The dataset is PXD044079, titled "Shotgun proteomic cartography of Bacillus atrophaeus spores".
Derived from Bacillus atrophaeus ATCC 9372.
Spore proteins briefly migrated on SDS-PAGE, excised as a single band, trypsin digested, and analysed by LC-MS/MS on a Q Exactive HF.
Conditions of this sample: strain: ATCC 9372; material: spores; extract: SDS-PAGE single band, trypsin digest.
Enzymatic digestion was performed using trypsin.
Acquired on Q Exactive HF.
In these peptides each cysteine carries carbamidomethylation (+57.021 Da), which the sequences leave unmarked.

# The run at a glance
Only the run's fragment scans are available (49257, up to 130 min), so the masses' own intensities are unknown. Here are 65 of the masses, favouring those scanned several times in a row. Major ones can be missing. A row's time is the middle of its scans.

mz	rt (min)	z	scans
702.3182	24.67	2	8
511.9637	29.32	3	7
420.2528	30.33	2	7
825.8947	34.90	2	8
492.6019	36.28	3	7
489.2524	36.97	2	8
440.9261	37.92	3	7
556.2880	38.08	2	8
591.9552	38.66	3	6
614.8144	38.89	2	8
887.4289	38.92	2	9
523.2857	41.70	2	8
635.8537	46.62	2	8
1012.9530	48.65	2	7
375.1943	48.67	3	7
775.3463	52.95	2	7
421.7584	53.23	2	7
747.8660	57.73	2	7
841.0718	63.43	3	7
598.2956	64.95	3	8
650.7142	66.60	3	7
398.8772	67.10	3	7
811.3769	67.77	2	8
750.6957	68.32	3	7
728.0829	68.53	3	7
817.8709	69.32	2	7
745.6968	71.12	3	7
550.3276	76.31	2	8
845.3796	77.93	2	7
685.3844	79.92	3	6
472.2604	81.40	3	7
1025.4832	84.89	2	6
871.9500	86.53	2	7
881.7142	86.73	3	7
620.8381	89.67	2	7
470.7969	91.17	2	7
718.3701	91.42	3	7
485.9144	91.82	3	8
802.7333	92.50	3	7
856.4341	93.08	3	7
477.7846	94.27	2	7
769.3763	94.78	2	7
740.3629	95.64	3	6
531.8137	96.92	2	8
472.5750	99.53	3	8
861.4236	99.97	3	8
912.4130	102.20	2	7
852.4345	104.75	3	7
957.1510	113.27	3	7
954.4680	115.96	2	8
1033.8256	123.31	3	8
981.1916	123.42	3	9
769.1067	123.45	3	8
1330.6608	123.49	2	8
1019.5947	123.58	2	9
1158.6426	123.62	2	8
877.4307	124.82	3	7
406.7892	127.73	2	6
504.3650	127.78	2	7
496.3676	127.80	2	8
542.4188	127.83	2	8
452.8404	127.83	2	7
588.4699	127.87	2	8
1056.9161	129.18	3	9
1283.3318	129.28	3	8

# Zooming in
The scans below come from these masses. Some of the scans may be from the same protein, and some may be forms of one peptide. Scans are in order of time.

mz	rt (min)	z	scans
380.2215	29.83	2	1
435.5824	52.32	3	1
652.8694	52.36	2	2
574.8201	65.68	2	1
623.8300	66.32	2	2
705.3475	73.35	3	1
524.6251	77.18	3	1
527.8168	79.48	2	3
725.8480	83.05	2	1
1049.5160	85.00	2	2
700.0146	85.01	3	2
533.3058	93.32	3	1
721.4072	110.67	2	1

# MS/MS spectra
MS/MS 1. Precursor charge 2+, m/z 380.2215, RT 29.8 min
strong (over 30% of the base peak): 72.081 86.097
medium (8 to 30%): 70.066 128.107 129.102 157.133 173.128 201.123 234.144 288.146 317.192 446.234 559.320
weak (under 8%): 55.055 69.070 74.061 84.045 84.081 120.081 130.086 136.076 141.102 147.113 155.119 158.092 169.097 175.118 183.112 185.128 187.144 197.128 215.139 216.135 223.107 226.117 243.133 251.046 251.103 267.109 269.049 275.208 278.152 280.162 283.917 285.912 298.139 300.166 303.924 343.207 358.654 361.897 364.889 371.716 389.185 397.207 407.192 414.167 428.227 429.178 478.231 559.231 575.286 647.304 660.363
Peaks accounted for: {"72.081": "imm(V)", "74.061": "imm(T)", "84.045": "imm(E-H2O)", "86.097": "imm(L/I)", "158.092": "y1-NH3", "173.128": "a2", "175.118": "y1", "183.112": "b2-H2O", "187.144": "int(TI-CO)", "197.128": "int(TI-H2O)", "201.123": "b2", "215.139": "int(TI)", "243.133": "int(IE)", "280.162": "y5(2+)", "300.166": "y3-NH3", "317.192": "y3", "428.227": "y4-H2O", "446.234": "y4", "559.320": "y5", "660.363": "y6"}
Interpretation: VTIEAAR (99%)
From: UDP-N-acetylmuramate--L-alanine ligase (murC, A0ABM5LZY5)

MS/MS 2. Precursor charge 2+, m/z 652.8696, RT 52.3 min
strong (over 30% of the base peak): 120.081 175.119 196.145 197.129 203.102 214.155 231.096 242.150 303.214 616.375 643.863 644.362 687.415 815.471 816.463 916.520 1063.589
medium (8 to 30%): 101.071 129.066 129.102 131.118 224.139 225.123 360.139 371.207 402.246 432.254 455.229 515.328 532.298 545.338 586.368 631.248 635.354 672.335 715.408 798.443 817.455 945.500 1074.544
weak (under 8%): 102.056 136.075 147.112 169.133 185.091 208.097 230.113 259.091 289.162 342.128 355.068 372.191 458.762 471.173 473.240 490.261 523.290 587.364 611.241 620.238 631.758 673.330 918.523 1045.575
Peaks accounted for: {"101.071": "a1", "102.056": "imm(E)", "120.081": "imm(F)", "175.119": "y1", "214.155": "a2", "224.139": "b2-H2O", "225.123": "b2-NH3", "230.113": "int(TQ)", "242.150": "b2", "303.214": "y2", "371.207": "b3-H2O", "372.191": "b3-NH3", "432.254": "y3", "458.762": "y8(2+)", "473.240": "b4-NH3", "490.261": "b4", "523.290": "y9-H2O(2+)", "532.298": "y9(2+)", "545.338": "y4", "616.375": "y5", "643.863": "prec-H2O(2+)", "644.362": "prec-NH3(2+)", "672.335": "b6-NH3", "687.415": "y6", "798.443": "y7-NH3", "815.471": "y7", "916.520": "y8", "1045.575": "y9-H2O", "1063.589": "y9"}
Interpretation: QIFTQAALEKR (99%)
From: UDP-N-acetylmuramate--L-alanine ligase (murC, A0ABM5LZY5)
Probably mixed in: TEEETEAIINR/2 at m/z 652.82, with b2 231.096, y2 289.162, b3 360.139, y3 402.246, y4 515.328, y5 586.368, y6 715.408, y8 945.500, y9 1074.544

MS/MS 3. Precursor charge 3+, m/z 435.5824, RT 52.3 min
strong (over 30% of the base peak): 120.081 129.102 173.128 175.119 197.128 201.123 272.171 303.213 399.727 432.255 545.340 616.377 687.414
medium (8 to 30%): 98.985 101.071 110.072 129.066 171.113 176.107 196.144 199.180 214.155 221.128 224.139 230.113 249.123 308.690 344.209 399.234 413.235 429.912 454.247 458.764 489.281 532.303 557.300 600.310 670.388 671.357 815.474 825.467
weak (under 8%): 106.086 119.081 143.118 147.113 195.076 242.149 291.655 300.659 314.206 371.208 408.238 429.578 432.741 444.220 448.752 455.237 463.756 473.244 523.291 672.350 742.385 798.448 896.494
The same neutral mass as scan 2, at another charge and at about the same time. Recurring here: that scan's y2, y3, y4, y5, y6, y7, y8(2+) and y9(2+).
Peaks accounted for: {"101.071": "a1", "120.081": "imm(F)", "175.119": "y1", "214.155": "a2", "221.128": "int(FT-CO)", "224.139": "b2-H2O", "230.113": "int(TQ)", "242.149": "b2", "249.123": "int(FT)", "303.213": "y2", "308.690": "y5(2+)", "344.209": "y6(2+)", "371.208": "b3-H2O", "399.234": "y7-H2O(2+)", "399.727": "y7-NH3(2+)", "408.238": "y7(2+)", "429.578": "prec-H2O(3+)", "429.912": "prec-NH3(3+)", "432.255": "y3", "458.764": "y8(2+)", "473.244": "b4-NH3", "523.291": "y9-H2O(2+)", "532.303": "y9(2+)", "545.340": "y4", "557.300": "b10-NH3(2+)", "600.310": "b5-H2O", "616.377": "y5", "670.388": "y6-NH3", "671.357": "b6-H2O", "687.414": "y6", "742.385": "b7-H2O", "798.448": "y7-NH3", "815.474": "y7"}
Interpretation: QIFTQAALEKR (99%)
From: UDP-N-acetylmuramate--L-alanine ligase (murC, A0ABM5LZY5)

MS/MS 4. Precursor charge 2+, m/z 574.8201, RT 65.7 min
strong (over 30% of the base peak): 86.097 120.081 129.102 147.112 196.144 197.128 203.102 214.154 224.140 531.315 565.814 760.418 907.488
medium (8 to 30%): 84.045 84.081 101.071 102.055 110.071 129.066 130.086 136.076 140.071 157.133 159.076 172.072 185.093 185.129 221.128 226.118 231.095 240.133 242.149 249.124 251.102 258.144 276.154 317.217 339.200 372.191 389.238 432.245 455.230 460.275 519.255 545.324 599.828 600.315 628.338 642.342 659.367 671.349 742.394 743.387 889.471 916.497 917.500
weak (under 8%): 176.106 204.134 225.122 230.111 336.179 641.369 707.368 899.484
Compared with scan 2, the neutral mass is about 156.10 Da lighter. The peaks in common include scan 2's b2. Shifted by that mass: scan 2's y2 to 147.112 (y1 here), y3 to 276.154 (y2 here), y4 to 389.238 (y3 here), y5 to 460.275 (y4 here), y6 to 531.315 (y5 here).
Peaks accounted for: {"84.045": "imm(E-H2O)", "84.081": "imm(K-NH3)", "86.097": "imm(L/I)", "101.071": "a1", "102.055": "imm(E)", "120.081": "imm(F)", "129.102": "y1-H2O", "130.086": "y1-NH3", "147.112": "y1", "157.133": "int(AL-CO)", "185.129": "int(AL)", "214.154": "a2", "221.128": "int(FT-CO)", "224.140": "b2-H2O", "225.122": "b2-NH3", "230.111": "int(TQ)", "242.149": "b2", "249.124": "int(FT)", "258.144": "y2-H2O", "276.154": "y2", "372.191": "b3-NH3", "389.238": "y3", "460.275": "y4", "531.315": "y5", "565.814": "prec-H2O(2+)", "600.315": "b5-H2O", "642.342": "y6-NH3", "659.367": "y6", "671.349": "b6-H2O", "760.418": "y7", "889.471": "y8-H2O", "907.488": "y8"}
Interpretation: QIFTQAALEK (99%)
From: UDP-N-acetylmuramate--L-alanine ligase (murC, A0ABM5LZY5)

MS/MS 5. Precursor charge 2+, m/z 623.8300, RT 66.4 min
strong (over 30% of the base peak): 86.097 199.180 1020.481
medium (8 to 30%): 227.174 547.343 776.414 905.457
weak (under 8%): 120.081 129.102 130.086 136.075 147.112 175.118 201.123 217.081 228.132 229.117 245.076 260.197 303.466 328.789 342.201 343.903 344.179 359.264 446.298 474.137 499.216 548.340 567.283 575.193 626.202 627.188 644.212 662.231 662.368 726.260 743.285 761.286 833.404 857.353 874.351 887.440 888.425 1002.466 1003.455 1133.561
Peaks accounted for: {"86.097": "imm(L/I)", "129.102": "y1-H2O", "130.086": "y1-NH3", "147.112": "y1", "199.180": "a2", "201.123": "int(ID-CO)", "217.081": "int(DT)", "227.174": "b2", "229.117": "int(ID)", "245.076": "int(DE)", "260.197": "y2", "342.201": "b3", "359.264": "y3", "446.298": "y4", "547.343": "y5", "567.283": "y10(2+)", "662.368": "y6", "776.414": "y7", "887.440": "y8-H2O", "888.425": "y8-NH3", "905.457": "y8", "1002.466": "y9-H2O", "1003.455": "y9-NH3", "1020.481": "y9", "1133.561": "y10"}
Interpretation: LIDENDTSVLK (99%)
From: UDP-N-acetylmuramate--L-alanine ligase (murC, A0ABM5LZY5)

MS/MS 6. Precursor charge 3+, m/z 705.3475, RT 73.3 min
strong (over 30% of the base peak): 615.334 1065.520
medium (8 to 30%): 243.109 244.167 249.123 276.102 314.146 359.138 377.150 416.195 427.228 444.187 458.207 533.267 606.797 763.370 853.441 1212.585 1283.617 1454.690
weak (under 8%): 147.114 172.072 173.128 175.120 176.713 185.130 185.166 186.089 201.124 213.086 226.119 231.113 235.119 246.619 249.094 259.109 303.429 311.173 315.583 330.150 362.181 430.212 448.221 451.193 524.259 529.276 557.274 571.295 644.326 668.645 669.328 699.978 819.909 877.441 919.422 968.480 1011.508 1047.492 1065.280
Peaks accounted for: {"147.114": "y1", "172.072": "int(GN)", "173.128": "int(TV-CO)", "185.130": "int(IA)", "186.089": "int(NA)", "201.124": "int(TV)", "213.086": "int(PD)", "235.119": "int(HP)", "243.109": "int(AGN)", "276.102": "b3", "314.146": "int(AGNA)", "359.138": "b4-H2O", "377.150": "b4", "427.228": "y7(2+)", "451.193": "int(PDTH)", "458.207": "b5-H2O", "524.259": "y9-H2O(2+)", "533.267": "y9(2+)", "571.295": "b6-H2O", "606.797": "y10(2+)", "615.334": "y5", "763.370": "y14(2+)", "819.909": "y15(2+)", "853.441": "y7", "968.480": "y8", "1047.492": "y9-H2O", "1065.520": "y9", "1212.585": "y10", "1283.617": "y11", "1454.690": "y13"}
Interpretation: AGM(+15.99)TVIAGNAFPDTHPEIEK (99%)
From: UDP-N-acetylmuramate--L-alanine ligase (murC, A0ABM5LZY5)

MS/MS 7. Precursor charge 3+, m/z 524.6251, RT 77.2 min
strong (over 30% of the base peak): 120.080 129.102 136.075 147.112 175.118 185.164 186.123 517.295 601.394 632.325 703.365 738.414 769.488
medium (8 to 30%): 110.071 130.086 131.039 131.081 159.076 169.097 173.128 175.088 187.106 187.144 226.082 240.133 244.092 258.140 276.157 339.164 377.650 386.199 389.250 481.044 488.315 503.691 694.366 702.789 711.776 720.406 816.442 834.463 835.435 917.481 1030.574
Peaks accounted for: {"129.102": "y1-H2O", "130.086": "y1-NH3", "147.112": "y1", "226.082": "b2-H2O", "244.092": "b2", "258.140": "y2-H2O", "276.157": "y2", "339.164": "b3-H2O", "386.199": "y3-H2O", "517.295": "y4", "632.325": "y5", "703.365": "y6", "738.414": "b7-H2O", "816.442": "y7", "917.481": "y8", "1030.574": "y9"}
Interpretation: ENIGKLTIADLQEK (99%)
From: UDP-N-acetylmuramate--L-alanine ligase (murC, A0ABM5LZY5)

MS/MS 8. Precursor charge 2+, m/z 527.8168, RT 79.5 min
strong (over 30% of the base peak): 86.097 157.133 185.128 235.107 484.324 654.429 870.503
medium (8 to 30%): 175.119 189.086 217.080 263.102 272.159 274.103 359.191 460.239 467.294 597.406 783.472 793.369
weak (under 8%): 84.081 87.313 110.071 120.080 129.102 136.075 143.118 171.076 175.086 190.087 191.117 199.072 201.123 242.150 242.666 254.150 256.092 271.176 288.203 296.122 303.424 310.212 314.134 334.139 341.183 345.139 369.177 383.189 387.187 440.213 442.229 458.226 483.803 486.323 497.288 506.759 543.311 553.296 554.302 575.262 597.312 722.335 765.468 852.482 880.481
Peaks accounted for: {"86.097": "imm(L/I)", "157.133": "a2", "175.119": "y1", "185.128": "b2", "189.086": "int(SE-CO)", "190.087": "int(SE-CO) iso1", "199.072": "int(SE-H2O)", "201.123": "int(LS)", "217.080": "int(SE)", "254.150": "b3-H2O", "256.092": "int(SEG-H2O)", "271.176": "y2-NH3", "272.159": "b3", "274.103": "int(SEG)", "288.203": "y2", "310.212": "int(IPV)", "383.189": "b4-H2O", "387.187": "int(LSEG)", "440.213": "b5-H2O", "458.226": "b5", "467.294": "y4-NH3", "484.324": "y4", "553.296": "b6-H2O", "597.406": "y5", "654.429": "y6", "783.472": "y7", "870.503": "y8"}
Interpretation: ALSEGIPVIR (99%)
From: UDP-N-acetylmuramate--L-alanine ligase (murC, A0ABM5LZY5)
Probably mixed in: DFAFDPSEK/2 at m/z 528.24, with b2 263.102, b3 334.139, y4 460.239, y5 575.262, y6 722.335, y7 793.369

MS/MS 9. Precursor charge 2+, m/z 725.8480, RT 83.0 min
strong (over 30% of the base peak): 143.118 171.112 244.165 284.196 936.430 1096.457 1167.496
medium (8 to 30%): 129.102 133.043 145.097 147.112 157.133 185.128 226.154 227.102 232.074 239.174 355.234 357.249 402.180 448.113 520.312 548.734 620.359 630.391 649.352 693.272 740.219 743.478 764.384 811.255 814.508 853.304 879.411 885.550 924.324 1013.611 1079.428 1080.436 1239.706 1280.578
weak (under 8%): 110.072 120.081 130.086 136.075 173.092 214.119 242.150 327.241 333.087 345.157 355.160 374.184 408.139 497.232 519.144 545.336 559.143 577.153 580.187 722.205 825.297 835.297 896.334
Peaks accounted for: {"129.102": "y1-H2O", "130.086": "y1-NH3", "133.043": "imm(C(cam))", "136.075": "imm(Y)", "143.118": "a2", "147.112": "y1", "157.133": "int(IA-CO)", "171.112": "b2", "185.128": "int(IA)", "226.154": "y2-H2O", "232.074": "int(AC)", "244.165": "y2", "284.196": "b3", "327.241": "a4", "333.087": "int(CGD)", "345.157": "int(IAC)", "355.234": "b4", "357.249": "y3", "374.184": "y6-NH3(2+)", "402.180": "int(IACG)", "408.139": "int(DEY)", "448.113": "int(CGDD)", "520.312": "y4", "548.734": "y9(2+)", "649.352": "y5", "764.384": "y6", "879.411": "y7", "936.430": "y8", "1079.428": "y9-NH3", "1080.436": "y9-NH3 iso1", "1096.457": "y9", "1167.496": "y10", "1280.578": "y11"}
Interpretation: GIIACGDDEYLPK (99%)
From: UDP-N-acetylmuramate--L-alanine ligase (murC, A0ABM5LZY5)

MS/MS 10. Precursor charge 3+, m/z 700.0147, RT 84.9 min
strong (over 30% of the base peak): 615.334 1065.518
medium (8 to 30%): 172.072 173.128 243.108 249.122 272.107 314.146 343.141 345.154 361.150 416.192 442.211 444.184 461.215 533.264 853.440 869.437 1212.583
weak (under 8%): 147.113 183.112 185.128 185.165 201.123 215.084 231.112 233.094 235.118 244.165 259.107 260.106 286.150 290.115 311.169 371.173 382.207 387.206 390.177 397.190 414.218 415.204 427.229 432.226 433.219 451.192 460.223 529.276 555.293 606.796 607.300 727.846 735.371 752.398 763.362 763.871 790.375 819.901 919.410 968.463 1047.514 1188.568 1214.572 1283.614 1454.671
Relative to scan 6, this peptide measures about 16.00 Da lighter. The peaks in common include scan 6's y9, y9(2+), y10, y10(2+), y11, y13, y14(2+) and y15(2+). Shifted by that mass: that scan's b3 to 260.106, b4 to 361.150.
Peaks accounted for: {"147.113": "y1", "172.072": "int(GN)", "173.128": "int(TV-CO)", "183.112": "int(TV-H2O)", "185.128": "int(IA)", "201.123": "int(TV)", "215.084": "int(MT-H2O)", "233.094": "int(MT)", "235.118": "int(HP)", "243.108": "int(AGN)", "260.106": "b3", "272.107": "int(GMT-H2O)", "290.115": "int(GMT)", "314.146": "int(AGNA)", "343.141": "b4-H2O", "361.150": "b4", "390.177": "int(GNAF)", "427.229": "y7(2+)", "432.226": "a5", "442.211": "b5-H2O", "451.192": "int(PDTH)", "460.223": "b5", "533.264": "y9(2+)", "555.293": "b6-H2O", "606.796": "y10(2+)", "607.300": "y10(2+) iso1", "615.334": "y5", "727.846": "y13(2+)", "735.371": "y6-NH3", "752.398": "y6", "763.362": "y14(2+)", "819.901": "y15(2+)", "853.440": "y7", "869.437": "y16(2+)", "968.463": "y8", "1047.514": "y9-H2O", "1065.518": "y9", "1212.583": "y10", "1283.614": "y11", "1454.671": "y13"}
Interpretation: AGMTVIAGNAFPDTHPEIEK (99%)
From: UDP-N-acetylmuramate--L-alanine ligase (murC, A0ABM5LZY5)

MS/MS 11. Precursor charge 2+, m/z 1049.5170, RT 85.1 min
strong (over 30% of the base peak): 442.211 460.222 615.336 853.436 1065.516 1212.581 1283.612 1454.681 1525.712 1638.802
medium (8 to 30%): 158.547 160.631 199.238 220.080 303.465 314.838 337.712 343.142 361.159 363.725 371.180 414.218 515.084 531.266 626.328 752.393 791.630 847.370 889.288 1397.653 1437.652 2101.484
Same neutral mass as scan 10, in a different charge state and at about the same time. Shared peaks include scan 10's b5, y5, y6, y7, y9, y10, y11 and y13.
Peaks accounted for: {"343.142": "b4-H2O", "361.159": "b4", "442.211": "b5-H2O", "460.222": "b5", "615.336": "y5", "626.328": "b7-H2O", "752.393": "y6", "853.436": "y7", "1065.516": "y9", "1212.581": "y10", "1283.612": "y11", "1397.653": "y12", "1437.652": "y13-NH3", "1454.681": "y13", "1525.712": "y14", "1638.802": "y15"}
Interpretation: AGMTVIAGNAFPDTHPEIEK (99%)
From: UDP-N-acetylmuramate--L-alanine ligase (murC, A0ABM5LZY5)

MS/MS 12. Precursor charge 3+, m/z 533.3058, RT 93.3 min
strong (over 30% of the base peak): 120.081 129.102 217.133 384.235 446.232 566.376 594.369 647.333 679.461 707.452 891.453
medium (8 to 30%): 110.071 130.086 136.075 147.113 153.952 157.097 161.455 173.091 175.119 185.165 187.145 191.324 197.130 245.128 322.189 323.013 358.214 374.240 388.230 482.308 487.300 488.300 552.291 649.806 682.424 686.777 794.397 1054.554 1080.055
Peaks accounted for: {"120.081": "imm(F)", "129.102": "y1-H2O", "130.086": "y1-NH3", "147.113": "y1", "217.133": "int(PF-CO)", "245.128": "int(PF)", "374.240": "y3", "384.235": "b3", "446.232": "y8(2+)", "566.376": "a5", "594.369": "b5", "647.333": "y6", "679.461": "a6", "707.452": "b6", "794.397": "y7", "891.453": "y8"}
Interpretation: RNIPILPFSADNIK (99%)
From: UDP-N-acetylmuramate--L-alanine ligase (murC, A0ABM5LZY5)

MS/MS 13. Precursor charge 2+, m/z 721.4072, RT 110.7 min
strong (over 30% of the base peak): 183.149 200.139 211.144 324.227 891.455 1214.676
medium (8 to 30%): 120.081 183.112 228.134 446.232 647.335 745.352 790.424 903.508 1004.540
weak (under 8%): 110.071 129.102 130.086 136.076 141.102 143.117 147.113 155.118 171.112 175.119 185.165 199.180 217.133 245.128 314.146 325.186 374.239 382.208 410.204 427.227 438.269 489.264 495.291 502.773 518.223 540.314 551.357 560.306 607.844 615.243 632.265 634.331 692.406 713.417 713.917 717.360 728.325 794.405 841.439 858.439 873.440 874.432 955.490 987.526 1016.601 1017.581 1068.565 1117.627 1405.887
Against scan 12, the neutral mass is about 156.10 Da lighter. Shared peaks include that scan's y1, y3, y6, y7, y8 and y8(2+). Moved by the same mass: scan 12's b3 to 228.134 (b2 here), b5 to 438.269 (b4 here), b6 to 551.357 (b5 here).
Peaks accounted for: {"120.081": "imm(F)", "129.102": "y1-H2O", "130.086": "y1-NH3", "147.113": "y1", "183.149": "int(IP-CO)", "200.139": "a2", "211.144": "int(IP)", "217.133": "int(PF-CO)", "228.134": "b2", "245.128": "int(PF)", "324.227": "int(IPI)", "325.186": "b3", "374.239": "y3", "438.269": "b4", "446.232": "y8(2+)", "489.264": "y4", "502.773": "y9(2+)", "518.223": "int(PFSAD)", "551.357": "b5", "560.306": "y5", "607.844": "y11(2+)", "632.265": "int(PFSADN)", "647.335": "y6", "794.405": "y7", "873.440": "y8-H2O", "874.432": "y8-NH3", "891.455": "y8", "1004.540": "y9", "1068.565": "b10", "1117.627": "y10", "1214.676": "y11"}
Interpretation: NIPILPFSADNIK (99%)
From: UDP-N-acetylmuramate--L-alanine ligase (murC, A0ABM5LZY5)

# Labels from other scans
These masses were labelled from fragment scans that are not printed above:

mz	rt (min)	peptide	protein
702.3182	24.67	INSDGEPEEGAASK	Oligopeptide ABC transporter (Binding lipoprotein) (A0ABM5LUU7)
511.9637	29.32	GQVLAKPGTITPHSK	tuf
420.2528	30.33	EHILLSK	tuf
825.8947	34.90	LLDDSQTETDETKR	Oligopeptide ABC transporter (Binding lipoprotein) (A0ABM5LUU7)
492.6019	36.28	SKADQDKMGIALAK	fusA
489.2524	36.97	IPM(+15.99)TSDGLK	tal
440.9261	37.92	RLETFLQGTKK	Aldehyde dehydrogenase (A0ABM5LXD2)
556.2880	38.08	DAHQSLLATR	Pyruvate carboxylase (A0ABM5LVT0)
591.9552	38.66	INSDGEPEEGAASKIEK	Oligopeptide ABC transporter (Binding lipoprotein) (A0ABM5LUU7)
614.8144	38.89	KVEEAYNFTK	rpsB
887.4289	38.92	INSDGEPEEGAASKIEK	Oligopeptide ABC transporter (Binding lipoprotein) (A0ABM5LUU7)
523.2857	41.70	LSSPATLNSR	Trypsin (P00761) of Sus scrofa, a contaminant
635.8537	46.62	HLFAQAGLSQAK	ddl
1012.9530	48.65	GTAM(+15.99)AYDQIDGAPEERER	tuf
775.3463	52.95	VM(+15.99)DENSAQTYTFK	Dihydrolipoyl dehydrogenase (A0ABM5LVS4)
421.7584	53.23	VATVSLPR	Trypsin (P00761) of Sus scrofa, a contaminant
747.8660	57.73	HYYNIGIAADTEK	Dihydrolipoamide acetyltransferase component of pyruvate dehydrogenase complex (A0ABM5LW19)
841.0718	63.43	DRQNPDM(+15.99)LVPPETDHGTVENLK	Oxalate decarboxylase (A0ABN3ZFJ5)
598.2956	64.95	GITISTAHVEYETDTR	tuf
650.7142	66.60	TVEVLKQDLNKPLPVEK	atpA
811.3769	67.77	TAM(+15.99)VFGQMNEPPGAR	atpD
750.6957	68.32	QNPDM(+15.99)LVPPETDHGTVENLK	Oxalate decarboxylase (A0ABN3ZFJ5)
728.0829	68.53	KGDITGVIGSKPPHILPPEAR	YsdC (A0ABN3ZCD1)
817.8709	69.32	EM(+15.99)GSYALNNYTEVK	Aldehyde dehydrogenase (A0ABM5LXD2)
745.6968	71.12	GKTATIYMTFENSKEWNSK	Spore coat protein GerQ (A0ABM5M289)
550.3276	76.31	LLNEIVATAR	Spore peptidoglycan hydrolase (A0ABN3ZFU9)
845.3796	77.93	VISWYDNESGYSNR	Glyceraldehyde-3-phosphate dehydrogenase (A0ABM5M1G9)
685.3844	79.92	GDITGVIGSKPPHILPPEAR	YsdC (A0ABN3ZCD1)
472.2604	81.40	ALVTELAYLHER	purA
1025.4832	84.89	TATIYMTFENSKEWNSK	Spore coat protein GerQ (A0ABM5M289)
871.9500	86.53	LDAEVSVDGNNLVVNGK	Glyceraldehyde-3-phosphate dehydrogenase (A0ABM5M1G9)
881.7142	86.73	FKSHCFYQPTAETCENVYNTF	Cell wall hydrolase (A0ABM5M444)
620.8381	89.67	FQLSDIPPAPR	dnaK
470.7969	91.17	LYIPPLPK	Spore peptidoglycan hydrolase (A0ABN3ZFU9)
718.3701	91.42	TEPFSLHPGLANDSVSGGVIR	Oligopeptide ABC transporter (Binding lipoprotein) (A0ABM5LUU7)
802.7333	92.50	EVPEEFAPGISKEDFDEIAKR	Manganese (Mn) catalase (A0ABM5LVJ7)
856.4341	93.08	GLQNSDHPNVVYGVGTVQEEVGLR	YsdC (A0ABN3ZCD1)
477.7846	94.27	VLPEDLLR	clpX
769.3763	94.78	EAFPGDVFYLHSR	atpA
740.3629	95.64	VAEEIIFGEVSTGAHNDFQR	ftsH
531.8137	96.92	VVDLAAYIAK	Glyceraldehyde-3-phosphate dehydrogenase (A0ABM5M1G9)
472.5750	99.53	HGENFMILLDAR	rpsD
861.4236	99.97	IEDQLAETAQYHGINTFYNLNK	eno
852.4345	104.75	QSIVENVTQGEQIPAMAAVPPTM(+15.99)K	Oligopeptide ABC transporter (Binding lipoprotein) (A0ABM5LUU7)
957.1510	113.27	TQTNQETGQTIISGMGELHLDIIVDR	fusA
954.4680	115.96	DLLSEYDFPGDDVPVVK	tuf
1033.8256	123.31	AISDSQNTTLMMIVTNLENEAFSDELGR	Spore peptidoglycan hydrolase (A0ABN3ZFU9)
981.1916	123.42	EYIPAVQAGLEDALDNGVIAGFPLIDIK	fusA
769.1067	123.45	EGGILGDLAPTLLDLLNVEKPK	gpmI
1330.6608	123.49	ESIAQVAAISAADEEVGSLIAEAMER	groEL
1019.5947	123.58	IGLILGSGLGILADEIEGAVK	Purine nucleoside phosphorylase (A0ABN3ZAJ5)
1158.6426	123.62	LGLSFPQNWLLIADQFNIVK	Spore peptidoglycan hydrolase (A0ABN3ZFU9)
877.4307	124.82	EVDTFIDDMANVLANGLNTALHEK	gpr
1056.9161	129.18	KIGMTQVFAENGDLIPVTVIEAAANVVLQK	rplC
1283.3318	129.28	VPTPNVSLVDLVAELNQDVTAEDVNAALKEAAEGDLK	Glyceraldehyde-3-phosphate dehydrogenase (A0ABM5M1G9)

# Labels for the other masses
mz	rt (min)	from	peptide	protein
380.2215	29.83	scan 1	VTIEAAR	murC
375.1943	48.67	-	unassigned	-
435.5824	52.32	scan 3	QIFTQAALEKR	murC
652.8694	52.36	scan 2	QIFTQAALEKR	murC
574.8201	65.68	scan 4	QIFTQAALEK	murC
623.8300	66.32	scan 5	LIDENDTSVLK	murC
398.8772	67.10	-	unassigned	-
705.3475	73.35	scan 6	AGM(+15.99)TVIAGNAFPDTHPEIEK	murC
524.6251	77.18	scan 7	ENIGKLTIADLQEK	murC
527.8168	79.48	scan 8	ALSEGIPVIR	murC
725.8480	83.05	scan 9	GIIACGDDEYLPK	murC
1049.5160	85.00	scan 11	AGMTVIAGNAFPDTHPEIEK	murC
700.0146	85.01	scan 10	AGMTVIAGNAFPDTHPEIEK	murC
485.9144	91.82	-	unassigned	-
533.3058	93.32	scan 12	RNIPILPFSADNIK	murC
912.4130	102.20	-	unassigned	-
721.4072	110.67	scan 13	NIPILPFSADNIK	murC
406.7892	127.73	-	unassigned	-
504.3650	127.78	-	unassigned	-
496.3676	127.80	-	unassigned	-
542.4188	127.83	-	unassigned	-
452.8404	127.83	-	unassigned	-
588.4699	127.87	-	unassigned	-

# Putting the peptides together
- Scans 1, 2, 3, 4, 5, 6, 7, 8, 9, 10, 11, 12 and 13: 10 peptides of UDP-N-acetylmuramate--L-alanine ligase (murC, A0ABM5LZY5). These scans cover residues 36-89, 199-211, 322-328, 376-389 and 395-405 of its 432 residues.